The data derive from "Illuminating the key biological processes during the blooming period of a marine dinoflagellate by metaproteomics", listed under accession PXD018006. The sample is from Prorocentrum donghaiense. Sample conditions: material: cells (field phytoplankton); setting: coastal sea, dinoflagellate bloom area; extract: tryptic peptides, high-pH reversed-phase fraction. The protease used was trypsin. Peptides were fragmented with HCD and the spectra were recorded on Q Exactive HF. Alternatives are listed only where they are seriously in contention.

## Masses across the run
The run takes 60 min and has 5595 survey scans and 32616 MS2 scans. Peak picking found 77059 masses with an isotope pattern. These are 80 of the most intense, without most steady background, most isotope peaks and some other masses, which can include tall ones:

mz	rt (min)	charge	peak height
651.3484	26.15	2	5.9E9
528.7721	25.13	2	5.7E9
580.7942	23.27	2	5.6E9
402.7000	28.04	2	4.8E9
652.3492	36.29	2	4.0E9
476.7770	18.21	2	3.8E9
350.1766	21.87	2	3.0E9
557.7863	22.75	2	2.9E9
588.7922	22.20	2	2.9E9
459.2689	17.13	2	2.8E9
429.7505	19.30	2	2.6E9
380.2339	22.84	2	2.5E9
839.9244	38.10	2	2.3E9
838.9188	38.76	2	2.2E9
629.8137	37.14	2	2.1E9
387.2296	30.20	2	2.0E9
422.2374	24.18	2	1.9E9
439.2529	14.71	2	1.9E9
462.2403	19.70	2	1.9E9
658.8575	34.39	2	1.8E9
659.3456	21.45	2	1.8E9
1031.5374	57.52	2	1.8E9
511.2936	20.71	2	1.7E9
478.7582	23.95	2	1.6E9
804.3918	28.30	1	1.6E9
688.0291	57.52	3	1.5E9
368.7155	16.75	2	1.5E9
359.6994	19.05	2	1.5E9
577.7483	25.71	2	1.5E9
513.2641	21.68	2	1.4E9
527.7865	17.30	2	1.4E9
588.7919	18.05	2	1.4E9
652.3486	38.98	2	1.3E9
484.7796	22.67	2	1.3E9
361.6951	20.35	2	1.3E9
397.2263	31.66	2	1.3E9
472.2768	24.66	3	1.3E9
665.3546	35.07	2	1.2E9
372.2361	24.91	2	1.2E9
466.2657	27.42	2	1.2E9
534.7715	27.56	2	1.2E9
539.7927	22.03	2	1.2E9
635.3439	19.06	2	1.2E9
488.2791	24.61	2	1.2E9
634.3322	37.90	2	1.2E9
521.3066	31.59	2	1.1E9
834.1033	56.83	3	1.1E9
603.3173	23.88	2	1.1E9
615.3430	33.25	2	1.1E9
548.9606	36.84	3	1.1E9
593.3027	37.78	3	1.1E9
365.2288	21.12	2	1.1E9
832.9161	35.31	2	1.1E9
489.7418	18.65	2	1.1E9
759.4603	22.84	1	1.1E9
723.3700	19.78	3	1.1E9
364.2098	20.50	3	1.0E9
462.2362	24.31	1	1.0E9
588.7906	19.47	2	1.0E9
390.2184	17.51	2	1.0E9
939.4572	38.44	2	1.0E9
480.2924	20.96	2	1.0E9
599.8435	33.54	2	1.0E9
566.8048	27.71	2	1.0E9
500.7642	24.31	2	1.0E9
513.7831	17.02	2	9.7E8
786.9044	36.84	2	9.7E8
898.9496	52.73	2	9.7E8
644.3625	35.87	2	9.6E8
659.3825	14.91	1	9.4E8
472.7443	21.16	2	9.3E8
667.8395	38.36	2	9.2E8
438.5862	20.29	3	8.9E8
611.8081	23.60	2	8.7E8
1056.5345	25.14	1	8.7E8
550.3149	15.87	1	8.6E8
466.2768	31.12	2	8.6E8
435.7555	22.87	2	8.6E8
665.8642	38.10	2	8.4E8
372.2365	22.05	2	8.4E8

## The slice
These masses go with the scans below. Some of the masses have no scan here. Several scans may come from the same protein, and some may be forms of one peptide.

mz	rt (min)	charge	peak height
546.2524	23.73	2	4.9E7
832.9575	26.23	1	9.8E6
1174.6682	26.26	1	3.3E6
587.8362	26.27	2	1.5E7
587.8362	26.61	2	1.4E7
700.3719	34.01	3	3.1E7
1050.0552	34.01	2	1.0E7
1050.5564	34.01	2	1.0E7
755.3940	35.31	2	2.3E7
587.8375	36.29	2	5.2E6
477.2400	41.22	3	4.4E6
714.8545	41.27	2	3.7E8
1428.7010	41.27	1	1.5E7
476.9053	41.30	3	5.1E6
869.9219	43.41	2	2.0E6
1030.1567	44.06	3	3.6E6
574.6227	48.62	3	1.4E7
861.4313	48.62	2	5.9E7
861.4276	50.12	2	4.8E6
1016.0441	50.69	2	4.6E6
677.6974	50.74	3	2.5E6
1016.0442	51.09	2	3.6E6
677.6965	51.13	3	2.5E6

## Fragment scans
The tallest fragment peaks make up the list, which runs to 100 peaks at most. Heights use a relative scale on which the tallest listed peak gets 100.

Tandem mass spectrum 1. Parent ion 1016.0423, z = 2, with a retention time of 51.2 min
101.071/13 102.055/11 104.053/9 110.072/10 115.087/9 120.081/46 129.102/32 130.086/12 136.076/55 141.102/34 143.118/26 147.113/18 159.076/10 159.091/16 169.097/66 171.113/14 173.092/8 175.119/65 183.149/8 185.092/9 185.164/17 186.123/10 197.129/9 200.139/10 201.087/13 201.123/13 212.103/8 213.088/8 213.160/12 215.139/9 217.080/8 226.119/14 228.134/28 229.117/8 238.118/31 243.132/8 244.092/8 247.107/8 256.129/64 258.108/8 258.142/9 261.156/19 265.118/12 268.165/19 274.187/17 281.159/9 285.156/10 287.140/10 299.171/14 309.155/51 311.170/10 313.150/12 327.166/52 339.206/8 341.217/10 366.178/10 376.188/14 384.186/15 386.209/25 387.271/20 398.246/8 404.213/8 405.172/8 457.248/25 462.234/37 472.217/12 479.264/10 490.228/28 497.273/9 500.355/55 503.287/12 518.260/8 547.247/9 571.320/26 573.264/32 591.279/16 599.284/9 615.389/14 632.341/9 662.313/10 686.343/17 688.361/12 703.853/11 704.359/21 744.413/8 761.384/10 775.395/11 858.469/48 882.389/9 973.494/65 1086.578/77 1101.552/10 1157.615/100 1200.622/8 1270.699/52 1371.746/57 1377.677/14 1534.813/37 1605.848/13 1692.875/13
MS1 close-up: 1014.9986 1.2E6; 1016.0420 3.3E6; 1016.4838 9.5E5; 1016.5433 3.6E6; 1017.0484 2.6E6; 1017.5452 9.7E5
Annotation:
102.055 E immonium
136.076 Y immonium
143.118 a2
171.113 b2
175.119 y1
238.118 int(PAS-H2O)
256.129 int(PAS)
268.165 b3
274.187 y2
327.166 int(PASA)
339.206 b4
387.271 y3
479.264 b6-H2O
490.228 int(PASAY)
497.273 b6
500.355 y4
591.279 int(PASAYT)
761.384 b8
858.469 y7
973.494 y8
1086.578 y9
1157.615 y10
1270.699 y11
1371.746 y12
1534.813 y13
1605.848 y14
1692.875 y15
Hits:
- GIPASAYTIALDNEDLLVR [near certain]

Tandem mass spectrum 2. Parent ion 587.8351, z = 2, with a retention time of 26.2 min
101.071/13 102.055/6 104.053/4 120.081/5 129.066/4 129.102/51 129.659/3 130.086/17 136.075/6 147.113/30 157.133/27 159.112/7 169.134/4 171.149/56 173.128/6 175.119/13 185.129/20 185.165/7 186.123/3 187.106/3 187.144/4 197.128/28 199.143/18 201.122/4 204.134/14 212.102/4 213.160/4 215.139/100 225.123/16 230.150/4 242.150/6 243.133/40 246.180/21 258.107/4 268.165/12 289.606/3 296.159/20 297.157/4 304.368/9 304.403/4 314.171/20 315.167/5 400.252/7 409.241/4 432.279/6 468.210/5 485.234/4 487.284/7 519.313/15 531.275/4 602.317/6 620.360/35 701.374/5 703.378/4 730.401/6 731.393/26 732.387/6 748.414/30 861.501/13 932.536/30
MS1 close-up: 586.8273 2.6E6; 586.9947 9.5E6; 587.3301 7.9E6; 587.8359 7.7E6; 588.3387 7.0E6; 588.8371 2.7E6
Annotation:
101.071 Q immonium
102.055 a1
129.102 y1-H2O
130.086 y1-NH3
147.113 y1
157.133 int(LA-CO)
159.112 int(SV-CO)
171.149 int(VV-CO)
185.129 int(LA)
187.106 int(SV)
199.143 int(VV)
215.139 a2
225.123 b2-H2O
242.150 int(LQ)
243.133 b2
246.180 y2
296.159 b3-H2O
314.171 b3
409.241 b4-H2O
432.279 y4
519.313 y5
620.360 y6
730.401 y7-H2O
731.393 y7-NH3
748.414 y7
861.501 y8
932.536 y9
Hits:
- ELALQTSSVVK [near certain]

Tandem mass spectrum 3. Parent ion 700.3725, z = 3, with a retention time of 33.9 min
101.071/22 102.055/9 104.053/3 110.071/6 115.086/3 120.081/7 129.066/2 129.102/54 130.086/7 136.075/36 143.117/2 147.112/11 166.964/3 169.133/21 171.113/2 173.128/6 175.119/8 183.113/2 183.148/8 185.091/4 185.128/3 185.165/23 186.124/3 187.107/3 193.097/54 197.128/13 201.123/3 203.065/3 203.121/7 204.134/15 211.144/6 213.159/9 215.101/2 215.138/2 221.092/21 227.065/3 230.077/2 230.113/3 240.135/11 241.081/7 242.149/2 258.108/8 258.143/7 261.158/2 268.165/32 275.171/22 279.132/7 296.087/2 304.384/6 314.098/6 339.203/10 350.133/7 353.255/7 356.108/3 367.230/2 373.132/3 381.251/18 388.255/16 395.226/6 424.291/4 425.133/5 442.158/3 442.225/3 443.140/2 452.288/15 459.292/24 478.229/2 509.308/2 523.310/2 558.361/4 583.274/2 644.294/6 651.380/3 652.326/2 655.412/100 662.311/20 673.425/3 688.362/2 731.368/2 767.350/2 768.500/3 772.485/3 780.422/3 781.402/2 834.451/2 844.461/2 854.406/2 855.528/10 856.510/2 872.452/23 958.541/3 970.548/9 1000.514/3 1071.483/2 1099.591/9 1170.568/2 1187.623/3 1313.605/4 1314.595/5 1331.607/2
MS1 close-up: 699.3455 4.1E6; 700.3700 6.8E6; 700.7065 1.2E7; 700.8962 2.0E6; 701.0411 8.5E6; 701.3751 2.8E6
Annotation:
101.071 Q immonium
102.055 E immonium
129.066 int(AG)
129.102 y1-H2O
130.086 y1-NH3
136.075 Y immonium
143.117 int(VA-CO)
147.112 y1
169.133 int(PV-CO)
171.113 int(VA)
173.128 int(SI-CO)
183.113 int(SI-H2O)
183.148 int(PI-CO)
185.091 int(PS)
185.128 int(AL)
186.124 y2-H2O
187.107 y2-NH3
193.097 a2
197.128 int(PV)
201.123 int(SI)
203.065 int(DS)
204.134 y2
211.144 int(PI)
221.092 b2
230.113 int(QE-CO)
242.149 int(IQ)
258.108 int(QE)
258.143 y3-NH3
268.165 int(PVA)
275.171 y3
339.203 int(PIQ)
350.133 b3
373.132 int(QED)
381.251 int(IPVA)
388.255 y4
395.226 int(PSPI)
452.288 int(PVALA)
459.292 y5
478.229 b4
509.308 int(PVALAG)
558.361 y6
583.274 int(PIQED)
644.294 b6-H2O
652.326 int(PSPIQE)
655.412 y7
662.311 b6
768.500 y8
855.528 y9
872.452 b8
970.548 y10
1000.514 b9
1099.591 y11
1313.605 b12-H2O
1314.595 b12-NH3
1331.607 b12
Hits:
- GYEKPSPIQEDSIPVALAGK [near certain]

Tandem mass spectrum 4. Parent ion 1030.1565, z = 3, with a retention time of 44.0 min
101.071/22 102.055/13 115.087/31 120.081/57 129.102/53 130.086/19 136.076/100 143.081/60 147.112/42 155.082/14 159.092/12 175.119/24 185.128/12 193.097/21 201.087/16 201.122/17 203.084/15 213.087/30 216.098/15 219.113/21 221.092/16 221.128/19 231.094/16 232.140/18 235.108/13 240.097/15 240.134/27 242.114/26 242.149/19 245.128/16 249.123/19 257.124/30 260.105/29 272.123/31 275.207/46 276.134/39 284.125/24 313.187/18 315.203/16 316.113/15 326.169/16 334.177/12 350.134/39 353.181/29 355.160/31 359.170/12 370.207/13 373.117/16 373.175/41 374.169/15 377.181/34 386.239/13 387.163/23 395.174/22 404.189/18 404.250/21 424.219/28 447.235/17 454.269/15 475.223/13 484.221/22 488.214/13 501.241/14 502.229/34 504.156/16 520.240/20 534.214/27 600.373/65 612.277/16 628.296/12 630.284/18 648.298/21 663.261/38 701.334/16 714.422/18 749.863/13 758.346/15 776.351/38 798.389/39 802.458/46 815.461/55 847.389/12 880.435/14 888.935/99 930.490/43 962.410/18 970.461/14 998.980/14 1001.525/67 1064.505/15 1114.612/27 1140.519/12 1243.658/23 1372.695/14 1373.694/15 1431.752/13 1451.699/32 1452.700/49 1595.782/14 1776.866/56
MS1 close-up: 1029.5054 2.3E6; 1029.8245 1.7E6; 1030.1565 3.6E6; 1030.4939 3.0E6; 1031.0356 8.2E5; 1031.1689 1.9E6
Annotation:
101.071 Q immonium
102.055 E immonium
115.087 a2
120.081 F immonium
129.102 y1-H2O
130.086 y1-NH3
136.076 Y immonium
143.081 b2
147.112 y1
155.082 int(PG)
185.128 int(LA)
193.097 int(GY-CO)
201.087 int(AE)
203.084 int(AM)
216.098 int(TN)
221.092 int(GY)
221.128 int(TF-CO)
242.114 int(PGS)
242.149 int(QL)
249.123 int(TF)
257.124 int(QQ)
260.105 int(AMG)
272.123 b3
275.207 y2
276.134 int(FQ)
313.187 int(QLA)
326.169 int(PVE)
355.160 b4-H2O
359.170 int(TFQ-H2O)
370.207 int(QQL)
373.175 b4
377.181 int(TFQ)
386.239 y3-H2O
404.250 y3
454.269 int(PVEK)
502.229 b5-H2O
520.240 b5
600.373 y5
630.284 b6-H2O
648.298 b6
663.261 int(PGSYEE)
714.422 y6
758.346 b7-H2O
776.351 b7
815.461 y7
888.935 y16²⁺
930.490 y8
970.461 y17²⁺
998.980 y18²⁺
1001.525 y9
1064.505 y19²⁺
1114.612 y10
1243.658 y11
1372.695 y12
1373.694 y12 13C
1776.866 y16
Hits:
- AAETFQQLAMGYPGSYEEIADTNPVEKK picked at isotope +1 [near certain]

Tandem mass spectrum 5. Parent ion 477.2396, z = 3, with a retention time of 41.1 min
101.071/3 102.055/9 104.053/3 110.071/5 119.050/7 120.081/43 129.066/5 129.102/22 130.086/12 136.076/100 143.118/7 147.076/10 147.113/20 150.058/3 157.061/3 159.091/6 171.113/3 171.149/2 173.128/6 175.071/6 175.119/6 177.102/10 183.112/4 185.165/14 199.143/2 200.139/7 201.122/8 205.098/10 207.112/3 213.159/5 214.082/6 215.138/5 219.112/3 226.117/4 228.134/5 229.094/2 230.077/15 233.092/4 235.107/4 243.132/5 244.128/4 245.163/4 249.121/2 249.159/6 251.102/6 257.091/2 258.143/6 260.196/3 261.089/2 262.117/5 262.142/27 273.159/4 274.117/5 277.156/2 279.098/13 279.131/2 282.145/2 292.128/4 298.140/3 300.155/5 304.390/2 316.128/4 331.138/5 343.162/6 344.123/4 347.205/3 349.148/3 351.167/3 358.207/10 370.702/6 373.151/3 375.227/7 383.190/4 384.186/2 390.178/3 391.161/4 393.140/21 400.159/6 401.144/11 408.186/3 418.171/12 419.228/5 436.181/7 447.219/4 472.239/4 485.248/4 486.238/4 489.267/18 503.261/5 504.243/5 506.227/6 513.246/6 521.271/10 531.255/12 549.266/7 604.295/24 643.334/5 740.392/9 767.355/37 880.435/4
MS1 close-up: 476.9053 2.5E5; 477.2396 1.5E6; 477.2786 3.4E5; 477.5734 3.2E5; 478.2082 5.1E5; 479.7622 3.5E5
Annotation:
120.081 F immonium
129.102 y1-H2O
130.086 y1-NH3
136.076 Y immonium
143.118 int(GL-CO)
147.076 a2
147.113 y1
157.061 b2-H2O
171.113 int(GL)
175.071 b2
177.102 int(GF-CO)
200.139 int(NI-CO)
205.098 int(GF)
214.082 b3-H2O
228.134 int(NI)
230.077 int(DN)
244.128 y2-H2O
249.159 int(IY-CO)
251.102 int(YD-CO)
262.117 int(GFG)
262.142 y2
274.117 int(SGF-H2O)
277.156 int(IY)
279.098 int(YD)
292.128 int(SGF)
343.162 int(DNI)
349.148 int(SGFG)
375.227 y3
384.186 y6²⁺
393.140 int(YDN)
408.186 a5
418.171 b5-H2O
436.181 b5
472.239 y4-NH3
489.267 y4
506.227 int(IYDN)
521.271 a6
531.255 b6-H2O
549.266 b6
604.295 y5
767.355 y6
880.435 y7
Hits:
- SSGFGLIYDNIDK picked at isotope +1 [near certain]

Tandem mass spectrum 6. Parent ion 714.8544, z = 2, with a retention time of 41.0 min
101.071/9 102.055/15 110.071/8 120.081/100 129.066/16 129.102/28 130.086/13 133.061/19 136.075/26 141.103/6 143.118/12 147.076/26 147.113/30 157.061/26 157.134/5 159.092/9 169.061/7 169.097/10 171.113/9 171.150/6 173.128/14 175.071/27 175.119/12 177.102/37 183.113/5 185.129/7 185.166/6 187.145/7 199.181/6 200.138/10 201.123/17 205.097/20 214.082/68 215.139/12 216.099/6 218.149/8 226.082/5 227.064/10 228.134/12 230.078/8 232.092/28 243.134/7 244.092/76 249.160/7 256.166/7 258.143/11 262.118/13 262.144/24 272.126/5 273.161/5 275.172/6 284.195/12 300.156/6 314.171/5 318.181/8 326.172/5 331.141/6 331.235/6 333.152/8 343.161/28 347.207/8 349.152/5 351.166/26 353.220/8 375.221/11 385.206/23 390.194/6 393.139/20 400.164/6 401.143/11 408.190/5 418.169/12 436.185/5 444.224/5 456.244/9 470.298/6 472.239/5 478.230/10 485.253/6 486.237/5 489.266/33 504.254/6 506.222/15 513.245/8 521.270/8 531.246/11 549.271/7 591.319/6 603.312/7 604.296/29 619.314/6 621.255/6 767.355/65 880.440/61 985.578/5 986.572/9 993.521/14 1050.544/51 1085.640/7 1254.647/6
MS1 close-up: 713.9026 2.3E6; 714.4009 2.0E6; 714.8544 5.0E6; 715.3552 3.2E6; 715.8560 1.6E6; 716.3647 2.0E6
Annotation:
120.081 F immonium
129.102 y1-H2O
130.086 y1-NH3
136.075 Y immonium
143.118 int(GL-CO)
147.076 a2
147.113 y1
157.061 b2-H2O
171.113 int(GL)
175.071 b2
177.102 int(GF-CO)
200.138 int(NI-CO)
205.097 int(GF)
214.082 b3-H2O
228.134 int(NI)
230.078 int(DN)
232.092 b3
262.118 int(GFG)
262.144 y2
284.195 int(GLI)
318.181 int(FGL)
343.161 int(DNI)
349.152 int(SGFG)
375.221 y3
393.139 int(YDN)
408.190 a5
418.169 b5-H2O
436.185 b5
472.239 y4-NH3
489.266 y4
506.222 int(IYDN)
521.270 a6
531.246 b6-H2O
549.271 b6
604.296 y5
619.314 y11-NH3²⁺
767.355 y6
880.440 y7
993.521 y8
1050.544 y9
1254.647 y11
Hits:
- SSGFGLIYDNIDK [near certain]

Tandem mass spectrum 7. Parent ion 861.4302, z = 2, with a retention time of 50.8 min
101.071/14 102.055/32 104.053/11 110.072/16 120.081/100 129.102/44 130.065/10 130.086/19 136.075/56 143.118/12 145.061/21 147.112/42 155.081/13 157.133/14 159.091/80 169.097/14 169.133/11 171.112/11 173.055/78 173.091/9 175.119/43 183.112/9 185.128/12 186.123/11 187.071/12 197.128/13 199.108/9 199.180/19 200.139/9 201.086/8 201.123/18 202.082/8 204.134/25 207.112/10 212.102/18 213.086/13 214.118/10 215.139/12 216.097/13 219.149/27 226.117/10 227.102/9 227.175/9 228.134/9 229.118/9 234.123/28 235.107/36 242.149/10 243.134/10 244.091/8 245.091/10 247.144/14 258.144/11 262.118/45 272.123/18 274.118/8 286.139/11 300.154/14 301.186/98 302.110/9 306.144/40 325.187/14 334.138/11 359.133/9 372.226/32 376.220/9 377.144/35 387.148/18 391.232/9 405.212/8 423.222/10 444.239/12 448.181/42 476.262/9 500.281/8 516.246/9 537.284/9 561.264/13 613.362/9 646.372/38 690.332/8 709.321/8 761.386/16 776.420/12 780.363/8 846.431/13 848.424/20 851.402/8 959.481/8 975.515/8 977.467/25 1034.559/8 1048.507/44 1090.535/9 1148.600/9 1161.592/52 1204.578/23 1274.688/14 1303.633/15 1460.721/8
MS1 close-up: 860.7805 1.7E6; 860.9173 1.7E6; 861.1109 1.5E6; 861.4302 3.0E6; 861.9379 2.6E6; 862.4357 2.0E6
Annotation:
102.055 E immonium
104.053 M immonium
120.081 F immonium
175.119 y1
234.123 a2
245.091 b2-NH3
262.118 b2
286.139 int(DGI)
300.154 int(DAI)
334.138 int(FDA)
359.133 b3-H2O
377.144 b3
448.181 b4
476.262 y4
516.246 y10-NH3²⁺
561.264 b5
646.372 y6
761.386 y7
848.424 y8
977.467 y9
1048.507 y10
1161.592 y11
1274.688 y12
1460.721 y14
Hits:
- NFDAILAESDGIMVAR [near certain]

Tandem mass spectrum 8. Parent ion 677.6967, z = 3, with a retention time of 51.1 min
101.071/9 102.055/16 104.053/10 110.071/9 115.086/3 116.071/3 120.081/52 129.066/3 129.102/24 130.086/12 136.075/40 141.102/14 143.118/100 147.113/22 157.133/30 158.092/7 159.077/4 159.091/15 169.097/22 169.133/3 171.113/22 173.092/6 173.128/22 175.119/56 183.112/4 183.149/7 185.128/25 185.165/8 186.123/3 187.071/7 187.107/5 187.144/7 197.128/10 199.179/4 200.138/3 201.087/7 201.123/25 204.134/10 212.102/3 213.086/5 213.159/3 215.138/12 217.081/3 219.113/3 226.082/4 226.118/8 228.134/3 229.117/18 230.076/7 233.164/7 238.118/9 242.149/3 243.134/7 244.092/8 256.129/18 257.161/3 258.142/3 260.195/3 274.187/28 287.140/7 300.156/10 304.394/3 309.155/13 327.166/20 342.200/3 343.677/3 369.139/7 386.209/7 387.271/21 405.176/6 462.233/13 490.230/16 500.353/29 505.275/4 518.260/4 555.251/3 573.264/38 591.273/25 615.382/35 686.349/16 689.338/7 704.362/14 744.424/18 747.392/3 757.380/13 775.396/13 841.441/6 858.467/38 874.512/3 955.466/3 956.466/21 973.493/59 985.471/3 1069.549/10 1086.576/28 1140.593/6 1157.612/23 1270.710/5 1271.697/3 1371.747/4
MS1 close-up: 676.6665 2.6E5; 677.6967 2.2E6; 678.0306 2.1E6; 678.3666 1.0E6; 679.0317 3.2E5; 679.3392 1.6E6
Same neutral mass as scan 1, in a different charge state and at about the same time. Shared peaks include scan 1's y3, y4, y7, y8, y9, y10, y11 and y12.
Annotation:
102.055 E immonium
136.075 Y immonium
141.102 int(PA-CO)
143.118 a2
157.133 int(IA-CO)
158.092 y1-NH3
159.077 int(AS)
169.097 int(PA)
171.113 b2
175.119 y1
185.128 int(IA)
185.165 int(LV-CO)
187.144 int(TI-CO)
197.128 int(TI-H2O)
201.123 int(LD-CO)
213.159 int(LV)
215.138 int(TI)
226.082 int(NE-H2O)
229.117 int(LD)
230.076 int(DN)
238.118 int(PAS-H2O)
244.092 int(NE)
256.129 int(PAS)
257.161 y2-NH3
274.187 y2
300.156 int(ALD)
327.166 int(PASA)
342.200 int(DLL)
387.271 y3
490.230 int(PASAY)
500.353 y4
591.273 int(PASAYT)
615.382 y5
744.424 y6
841.441 y7-NH3
858.467 y7
956.466 y8-NH3
973.493 y8
1069.549 y9-NH3
1086.576 y9
1140.593 y10-NH3
1157.612 y10
1270.710 y11
1371.747 y12
Hits:
- GIPASAYTIALDNEDLLVR [near certain]

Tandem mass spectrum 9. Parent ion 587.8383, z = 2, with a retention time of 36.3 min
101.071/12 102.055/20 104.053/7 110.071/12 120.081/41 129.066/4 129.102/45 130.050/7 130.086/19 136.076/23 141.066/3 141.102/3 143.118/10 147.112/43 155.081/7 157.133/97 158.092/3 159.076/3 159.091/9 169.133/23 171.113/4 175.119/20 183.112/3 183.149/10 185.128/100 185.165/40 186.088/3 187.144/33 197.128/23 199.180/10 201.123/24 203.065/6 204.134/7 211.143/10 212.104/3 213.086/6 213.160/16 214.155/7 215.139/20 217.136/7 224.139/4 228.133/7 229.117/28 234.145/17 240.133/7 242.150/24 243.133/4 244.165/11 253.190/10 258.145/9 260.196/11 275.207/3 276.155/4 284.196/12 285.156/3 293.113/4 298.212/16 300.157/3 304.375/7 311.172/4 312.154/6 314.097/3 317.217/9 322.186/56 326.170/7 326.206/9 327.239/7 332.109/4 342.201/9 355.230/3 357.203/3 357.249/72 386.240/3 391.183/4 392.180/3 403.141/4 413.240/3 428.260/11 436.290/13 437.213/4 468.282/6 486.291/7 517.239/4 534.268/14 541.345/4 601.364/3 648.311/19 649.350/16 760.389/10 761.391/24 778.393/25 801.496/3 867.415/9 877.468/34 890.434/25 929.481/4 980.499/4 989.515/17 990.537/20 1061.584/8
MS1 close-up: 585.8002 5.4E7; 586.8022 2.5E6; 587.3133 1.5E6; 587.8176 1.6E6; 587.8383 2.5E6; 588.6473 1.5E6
Annotation:
102.055 E immonium
129.102 y1-H2O
130.086 y1-NH3
136.076 Y immonium
147.112 y1
157.133 a2
185.128 b2
260.196 y2
284.196 int(AIV)
298.212 b3
342.201 int(IVE)
357.249 y3
392.180 int(VEY)
413.240 int(AIVE)
468.282 y4-H2O
486.291 y4
649.350 y5
760.389 y6-H2O
778.393 y6
877.468 y7
1061.584 y9
Hits:
- LAIVEYEPLK [near certain]

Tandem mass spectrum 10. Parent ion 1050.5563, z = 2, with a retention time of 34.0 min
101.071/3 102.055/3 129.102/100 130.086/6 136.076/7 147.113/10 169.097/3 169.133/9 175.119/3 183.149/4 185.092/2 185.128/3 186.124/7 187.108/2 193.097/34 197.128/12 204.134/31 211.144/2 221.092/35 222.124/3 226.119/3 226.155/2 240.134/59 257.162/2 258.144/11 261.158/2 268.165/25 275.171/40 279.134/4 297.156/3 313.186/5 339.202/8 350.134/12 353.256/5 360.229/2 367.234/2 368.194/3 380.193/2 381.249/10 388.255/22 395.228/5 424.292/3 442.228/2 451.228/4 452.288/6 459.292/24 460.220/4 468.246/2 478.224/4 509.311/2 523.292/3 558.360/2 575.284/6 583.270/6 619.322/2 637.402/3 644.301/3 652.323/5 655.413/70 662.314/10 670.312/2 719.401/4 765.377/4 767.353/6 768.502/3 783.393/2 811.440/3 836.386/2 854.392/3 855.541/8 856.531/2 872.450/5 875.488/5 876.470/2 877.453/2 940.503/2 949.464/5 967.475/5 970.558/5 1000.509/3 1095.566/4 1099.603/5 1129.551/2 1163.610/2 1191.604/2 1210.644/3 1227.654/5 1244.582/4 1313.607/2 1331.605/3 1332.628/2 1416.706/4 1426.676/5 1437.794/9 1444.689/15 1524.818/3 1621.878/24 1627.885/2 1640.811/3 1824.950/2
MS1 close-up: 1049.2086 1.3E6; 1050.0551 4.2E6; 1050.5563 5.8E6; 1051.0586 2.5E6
Annotation:
101.071 Q immonium
102.055 E immonium
129.102 y1-H2O
130.086 y1-NH3
136.076 Y immonium
147.113 y1
169.133 int(PV-CO)
183.149 int(PI-CO)
185.092 int(PS)
185.128 int(AL)
186.124 y2-H2O
187.108 y2-NH3
193.097 a2
197.128 int(PV)
204.134 y2
211.144 int(PI)
221.092 b2
226.155 int(KP)
257.162 y3-H2O
258.144 y3-NH3
268.165 int(PVA)
275.171 y3
313.186 int(KPS)
339.202 int(PIQ)
350.134 b3
381.249 int(IPVA)
388.255 y4
395.228 int(PSPI)
442.228 int(EKPS)
452.288 int(PVALA)
459.292 y5
460.220 b4-H2O
468.246 int(PIQE)
478.224 b4
509.311 int(PVALAG)
558.360 y6
575.284 b5
583.270 int(PIQED)
644.301 b6-H2O
655.413 y7
662.314 b6
719.401 y14²⁺
768.502 y8
811.440 y16²⁺
872.450 b8
875.488 y17²⁺
970.558 y10
1000.509 b9
1099.603 y11
1129.551 b10
1227.654 y12
1244.582 b11
1313.607 b12-H2O
1331.605 b12
1416.706 a13
1426.676 b13-H2O
1437.794 y14
1444.689 b13
1524.818 y15
1621.878 y16
1640.811 b15
1824.950 b17
Hits:
- GYEKPSPIQEDSIPVALAGK picked at isotope +1 [near certain]

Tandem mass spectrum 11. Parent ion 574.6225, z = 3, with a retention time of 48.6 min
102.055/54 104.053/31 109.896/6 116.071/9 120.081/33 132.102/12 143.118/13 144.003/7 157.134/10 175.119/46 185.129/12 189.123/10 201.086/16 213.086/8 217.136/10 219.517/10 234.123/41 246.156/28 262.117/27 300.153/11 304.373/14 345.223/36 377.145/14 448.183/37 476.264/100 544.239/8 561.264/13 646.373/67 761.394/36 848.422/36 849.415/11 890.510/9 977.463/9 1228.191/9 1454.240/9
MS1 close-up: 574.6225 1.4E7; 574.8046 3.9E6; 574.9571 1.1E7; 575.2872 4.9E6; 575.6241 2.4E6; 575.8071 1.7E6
The same neutral mass as scan 7, at another charge, but 2 min earlier. Recurring here: scan 7's b4, b5, y1, y4, y6, y7, y8 and y9.
Annotation:
102.055 E immonium
104.053 M immonium
120.081 F immonium
157.134 int(AI-CO)
175.119 y1
185.129 int(AI)
201.086 int(AE)
234.123 a2
246.156 y2
262.117 b2
300.153 int(DAI)
345.223 y3
377.145 b3
448.183 b4
476.264 y4
544.239 b5-NH3
561.264 b5
646.373 y6
761.394 y7
848.422 y8
977.463 y9
Hits:
- NFDAILAESDGIMVAR [near certain]

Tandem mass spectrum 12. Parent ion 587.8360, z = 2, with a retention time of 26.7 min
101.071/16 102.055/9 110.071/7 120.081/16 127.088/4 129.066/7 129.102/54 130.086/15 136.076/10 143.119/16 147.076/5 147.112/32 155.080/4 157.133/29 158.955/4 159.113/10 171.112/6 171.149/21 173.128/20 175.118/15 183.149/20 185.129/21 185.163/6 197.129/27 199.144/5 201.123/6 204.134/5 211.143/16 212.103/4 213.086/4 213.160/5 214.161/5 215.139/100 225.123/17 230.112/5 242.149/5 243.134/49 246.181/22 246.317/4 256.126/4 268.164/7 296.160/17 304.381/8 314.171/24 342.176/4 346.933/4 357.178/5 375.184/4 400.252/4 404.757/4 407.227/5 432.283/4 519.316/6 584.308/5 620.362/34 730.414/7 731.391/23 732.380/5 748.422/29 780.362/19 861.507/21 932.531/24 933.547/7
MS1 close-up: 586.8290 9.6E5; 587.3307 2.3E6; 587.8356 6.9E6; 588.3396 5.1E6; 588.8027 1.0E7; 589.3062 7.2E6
Same precursor as scan 2. The peaks in common include that scan's y1, y2, y4, y5, y6, y7, y8 and y9.
Annotation:
101.071 Q immonium
102.055 a1
129.102 y1-H2O
130.086 y1-NH3
147.112 y1
157.133 int(LA-CO)
171.149 int(VV-CO)
185.129 int(LA)
199.144 int(VV)
212.103 int(QT-H2O)
215.139 a2
225.123 b2-H2O
230.112 int(QT)
242.149 int(LQ)
243.134 b2
246.181 y2
296.160 b3-H2O
314.171 b3
375.184 int(TSSV)
432.283 y4
519.316 y5
620.362 y6
730.414 y7-H2O
731.391 y7-NH3
748.422 y7
861.507 y8
932.531 y9
Hits:
- ELALQTSSVVK [near certain]

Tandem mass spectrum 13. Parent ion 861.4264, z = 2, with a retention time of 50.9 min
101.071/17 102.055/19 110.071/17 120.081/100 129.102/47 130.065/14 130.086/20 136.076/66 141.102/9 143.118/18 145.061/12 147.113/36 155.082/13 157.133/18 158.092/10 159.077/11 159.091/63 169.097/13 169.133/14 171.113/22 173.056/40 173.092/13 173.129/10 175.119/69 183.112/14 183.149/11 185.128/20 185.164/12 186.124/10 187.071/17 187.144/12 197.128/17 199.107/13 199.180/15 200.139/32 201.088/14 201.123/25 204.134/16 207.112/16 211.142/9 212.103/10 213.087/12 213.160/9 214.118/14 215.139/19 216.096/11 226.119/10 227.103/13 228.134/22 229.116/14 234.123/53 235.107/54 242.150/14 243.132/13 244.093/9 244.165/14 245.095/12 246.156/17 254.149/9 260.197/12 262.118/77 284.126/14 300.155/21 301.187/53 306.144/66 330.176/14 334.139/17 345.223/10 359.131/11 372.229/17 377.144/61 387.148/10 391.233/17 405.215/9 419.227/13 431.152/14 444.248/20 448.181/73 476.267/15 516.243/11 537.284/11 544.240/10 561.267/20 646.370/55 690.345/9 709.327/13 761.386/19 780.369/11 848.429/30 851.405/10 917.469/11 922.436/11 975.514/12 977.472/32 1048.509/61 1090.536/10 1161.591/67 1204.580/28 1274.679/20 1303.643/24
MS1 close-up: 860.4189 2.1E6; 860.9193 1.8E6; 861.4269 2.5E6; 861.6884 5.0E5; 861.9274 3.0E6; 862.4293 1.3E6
The same neutral mass as scan 11, at another charge, but 2 min later. Recurring here: scan 11's b5, y1, y2, y3, y4, y6, y8 and y9.
Annotation:
102.055 E immonium
120.081 F immonium
158.092 y1-NH3
175.119 y1
234.123 a2
246.156 y2
262.118 b2
300.155 int(DAI)
334.139 int(FDA)
345.223 y3
359.131 b3-H2O
377.144 b3
431.152 b4-NH3
448.181 b4
476.267 y4
516.243 y10-NH3²⁺
544.240 b5-NH3
561.267 b5
646.370 y6
848.429 y8
977.472 y9
1048.509 y10
1161.591 y11
1274.679 y12
Hits:
- NFDAILAESDGIMVAR [near certain]

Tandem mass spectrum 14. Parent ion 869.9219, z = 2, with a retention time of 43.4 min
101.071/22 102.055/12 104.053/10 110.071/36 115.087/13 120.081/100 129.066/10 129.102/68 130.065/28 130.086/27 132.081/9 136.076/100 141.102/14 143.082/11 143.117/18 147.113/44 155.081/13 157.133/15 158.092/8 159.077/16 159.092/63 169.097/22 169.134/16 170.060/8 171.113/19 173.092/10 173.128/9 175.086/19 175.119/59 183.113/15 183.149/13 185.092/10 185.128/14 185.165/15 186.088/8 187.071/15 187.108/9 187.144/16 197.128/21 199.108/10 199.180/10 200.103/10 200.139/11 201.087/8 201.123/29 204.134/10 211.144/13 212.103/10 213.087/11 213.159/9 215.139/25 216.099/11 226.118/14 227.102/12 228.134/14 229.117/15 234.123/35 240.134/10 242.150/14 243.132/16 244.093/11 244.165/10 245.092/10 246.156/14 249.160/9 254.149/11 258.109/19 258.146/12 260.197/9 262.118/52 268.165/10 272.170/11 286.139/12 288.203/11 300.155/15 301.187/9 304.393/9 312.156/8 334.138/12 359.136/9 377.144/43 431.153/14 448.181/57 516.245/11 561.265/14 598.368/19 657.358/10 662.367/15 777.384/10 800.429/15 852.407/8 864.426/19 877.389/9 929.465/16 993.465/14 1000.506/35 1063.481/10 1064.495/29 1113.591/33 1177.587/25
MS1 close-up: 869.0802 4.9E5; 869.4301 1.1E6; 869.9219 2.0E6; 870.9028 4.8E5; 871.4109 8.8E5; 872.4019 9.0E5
Annotation:
102.055 E immonium
104.053 M immonium
120.081 F immonium
158.092 y1-NH3
175.119 y1
234.123 a2
245.092 b2-NH3
246.156 y2
262.118 b2
286.139 int(DGI)
300.155 int(DAI)
334.138 int(FDA)
359.136 b3-H2O
377.144 b3
431.153 b4-NH3
448.181 b4
561.265 b5
598.368 y6-CH4SO
662.367 y6
777.384 y7
800.429 y8-CH4SO
864.426 y8
929.465 y9-CH4SO
993.465 y9
1000.506 y10-CH4SO
1064.495 y10
1113.591 y11-CH4SO
1177.587 y11
Hits:
- NFDAILAESDGIM(ox)VAR picked at isotope +1 [very likely]

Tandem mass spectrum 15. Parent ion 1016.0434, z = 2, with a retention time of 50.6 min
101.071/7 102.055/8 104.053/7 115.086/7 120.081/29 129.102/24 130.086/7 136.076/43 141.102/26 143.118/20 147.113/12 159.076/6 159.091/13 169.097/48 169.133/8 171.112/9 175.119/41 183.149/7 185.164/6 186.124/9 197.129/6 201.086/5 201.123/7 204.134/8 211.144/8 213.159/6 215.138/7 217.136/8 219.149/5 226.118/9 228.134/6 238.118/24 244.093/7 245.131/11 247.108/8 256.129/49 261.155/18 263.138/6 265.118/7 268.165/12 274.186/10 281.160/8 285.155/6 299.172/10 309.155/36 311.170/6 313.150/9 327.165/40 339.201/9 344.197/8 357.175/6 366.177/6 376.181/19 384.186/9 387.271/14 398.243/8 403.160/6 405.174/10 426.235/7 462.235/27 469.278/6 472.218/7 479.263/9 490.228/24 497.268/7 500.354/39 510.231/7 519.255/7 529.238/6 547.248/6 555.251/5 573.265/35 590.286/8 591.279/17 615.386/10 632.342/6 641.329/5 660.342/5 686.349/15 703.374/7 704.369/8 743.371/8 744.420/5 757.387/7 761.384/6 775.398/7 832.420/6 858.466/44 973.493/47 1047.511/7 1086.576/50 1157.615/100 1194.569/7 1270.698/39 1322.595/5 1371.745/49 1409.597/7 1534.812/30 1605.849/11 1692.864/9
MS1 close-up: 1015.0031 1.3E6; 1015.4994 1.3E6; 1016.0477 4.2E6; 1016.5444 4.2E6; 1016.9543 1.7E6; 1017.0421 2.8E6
The same precursor as scan 1. Recurring here: that scan's y8, y9, y10, y11, y12, y13, y14 and y15.
Annotation:
102.055 E immonium
136.076 Y immonium
141.102 int(PA-CO)
143.118 a2
159.076 int(AS)
169.097 int(PA)
171.112 b2
175.119 y1
183.149 int(IP-CO)
185.164 int(LV-CO)
197.129 int(TI-H2O)
211.144 int(IP)
213.159 int(LV)
215.138 int(TI)
238.118 int(PAS-H2O)
244.093 int(NE)
247.108 int(YT-H2O)
256.129 int(PAS)
265.118 int(YT)
268.165 b3
274.186 y2
327.165 int(PASA)
339.201 b4
387.271 y3
426.235 b5
469.278 a6
479.263 b6-H2O
490.228 int(PASAY)
497.268 b6
500.354 y4
591.279 int(PASAYT)
615.386 y5
632.342 a7
660.342 b7
743.371 b8-H2O
744.420 y6
761.384 b8
858.466 y7
973.493 y8
1086.576 y9
1157.615 y10
1270.698 y11
1371.745 y12
1534.812 y13
1605.849 y14
1692.864 y15
Hits:
- GIPASAYTIALDNEDLLVR [near certain]

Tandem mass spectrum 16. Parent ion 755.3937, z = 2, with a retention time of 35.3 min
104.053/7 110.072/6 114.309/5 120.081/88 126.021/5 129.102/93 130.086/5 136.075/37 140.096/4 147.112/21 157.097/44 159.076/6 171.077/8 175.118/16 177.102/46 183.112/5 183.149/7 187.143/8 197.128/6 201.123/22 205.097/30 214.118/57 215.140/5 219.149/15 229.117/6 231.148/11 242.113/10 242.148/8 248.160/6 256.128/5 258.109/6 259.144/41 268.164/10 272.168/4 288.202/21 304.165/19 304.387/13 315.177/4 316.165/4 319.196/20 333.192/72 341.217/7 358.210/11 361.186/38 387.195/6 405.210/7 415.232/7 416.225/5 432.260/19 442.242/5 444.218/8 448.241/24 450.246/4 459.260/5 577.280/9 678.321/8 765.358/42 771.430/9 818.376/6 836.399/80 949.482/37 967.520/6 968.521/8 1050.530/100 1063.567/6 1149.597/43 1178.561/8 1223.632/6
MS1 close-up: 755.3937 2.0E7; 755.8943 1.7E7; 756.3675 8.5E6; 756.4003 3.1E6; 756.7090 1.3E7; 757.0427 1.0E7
Annotation:
120.081 F immonium
129.102 a2
130.086 y1-NH3
147.112 y1
157.097 b2
159.076 int(AS)
177.102 int(GF-CO)
183.112 int(VT-H2O)
187.143 int(TL-CO)
197.128 int(TL-H2O)
201.123 int(VT)
205.097 int(GF)
214.118 b3
215.140 int(TL)
248.160 y2
304.165 int(VGF)
319.196 y3
333.192 a4
361.186 b4
405.210 int(GFVT)
442.242 b5-H2O
448.241 y4
577.280 y5
678.321 y6
765.358 y7
836.399 y8
949.482 y9
1050.530 y10
1149.597 y11
Hits:
- GVGFVTLASTEEATK [near certain]

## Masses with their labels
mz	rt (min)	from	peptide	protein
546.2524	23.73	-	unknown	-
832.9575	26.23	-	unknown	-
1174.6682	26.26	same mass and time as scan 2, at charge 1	ELALQTSSVVK	Helicase ATP-binding domain-containing protein (A0ABN9QR87)
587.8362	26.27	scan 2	ELALQTSSVVK	Helicase ATP-binding domain-containing protein (A0ABN9QR87)
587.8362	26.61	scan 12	ELALQTSSVVK	Helicase ATP-binding domain-containing protein (A0ABN9QR87)
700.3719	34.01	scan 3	GYEKPSPIQEDSIPVALAGK	Helicase ATP-binding domain-containing protein (A0ABN9QR87)
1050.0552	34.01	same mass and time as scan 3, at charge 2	GYEKPSPIQEDSIPVALAGK	Helicase ATP-binding domain-containing protein (A0ABN9QR87)
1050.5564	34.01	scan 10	GYEKPSPIQEDSIPVALAGK picked at isotope +1	Helicase ATP-binding domain-containing protein (A0ABN9QR87)
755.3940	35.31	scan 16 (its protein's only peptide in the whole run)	GVGFVTLASTEEATK	Polyadenylate-binding protein (A0ABN9Q9M6) (rests on one peptide)
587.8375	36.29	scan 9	LAIVEYEPLK	Membrane insertase YidC/Oxa/ALB C-terminal domain-containing protein (A0ABN9VHX0)
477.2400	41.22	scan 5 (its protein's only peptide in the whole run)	SSGFGLIYDNIDK picked at isotope +1	40S ribosomal protein S24 (A0ABN9V2P3) (rests on one peptide)
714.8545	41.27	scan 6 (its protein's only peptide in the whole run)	SSGFGLIYDNIDK	40S ribosomal protein S24 (A0ABN9V2P3) (rests on one peptide)
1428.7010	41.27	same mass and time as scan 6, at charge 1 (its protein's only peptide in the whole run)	SSGFGLIYDNIDK	40S ribosomal protein S24 (A0ABN9V2P3) (rests on one peptide)
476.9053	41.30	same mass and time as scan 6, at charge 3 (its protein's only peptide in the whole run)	SSGFGLIYDNIDK	40S ribosomal protein S24 (A0ABN9V2P3) (rests on one peptide)
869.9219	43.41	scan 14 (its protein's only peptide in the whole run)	NFDAILAESDGIM(ox)VAR picked at isotope +1	Pyruvate kinase (A0ABN9YED9) (rests on one peptide)
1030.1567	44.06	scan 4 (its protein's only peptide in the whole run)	AAETFQQLAMGYPGSYEEIADTNPVEKK picked at isotope +1	Pyruvate kinase (A0ABN9YED9) (rests on one peptide)
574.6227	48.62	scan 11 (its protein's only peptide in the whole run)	NFDAILAESDGIMVAR	Pyruvate kinase (A0ABN9YED9) (rests on one peptide)
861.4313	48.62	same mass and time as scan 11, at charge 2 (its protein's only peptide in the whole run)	NFDAILAESDGIMVAR	Pyruvate kinase (A0ABN9YED9) (rests on one peptide)
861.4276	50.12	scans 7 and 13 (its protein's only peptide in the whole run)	NFDAILAESDGIMVAR	Pyruvate kinase (A0ABN9YED9) (rests on one peptide)
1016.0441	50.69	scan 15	GIPASAYTIALDNEDLLVR	Membrane insertase YidC/Oxa/ALB C-terminal domain-containing protein (A0ABN9VHX0)
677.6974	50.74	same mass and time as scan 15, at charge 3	GIPASAYTIALDNEDLLVR	Membrane insertase YidC/Oxa/ALB C-terminal domain-containing protein (A0ABN9VHX0)
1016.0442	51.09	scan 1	GIPASAYTIALDNEDLLVR	Membrane insertase YidC/Oxa/ALB C-terminal domain-containing protein (A0ABN9VHX0)
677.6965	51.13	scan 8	GIPASAYTIALDNEDLLVR	Membrane insertase YidC/Oxa/ALB C-terminal domain-containing protein (A0ABN9VHX0)

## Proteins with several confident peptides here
- Scans 1, 8, 9 and 15: 2 peptides of Membrane insertase YidC/Oxa/ALB C-terminal domain-containing protein (PCOR1329_LOCUS58187, A0ABN9VHX0, Prorocentrum cordatum). These scans cover residues 359-368 and 558-576 of its 819 residues.
- Scans 2, 3, 10 and 12: 2 peptides of Helicase ATP-binding domain-containing protein (PCOR1329_LOCUS14244, A0ABN9QR87, Prorocentrum cordatum). These scans cover residues 7-26 and 67-77 of its 200 residues.
- Scans 4, 7, 11, 13 and 14: 2 peptides of Pyruvate kinase (PCOR1329_LOCUS84705, A0ABN9YED9, Prorocentrum cordatum). These scans cover residues 75-102 and 331-346 of its 449 residues.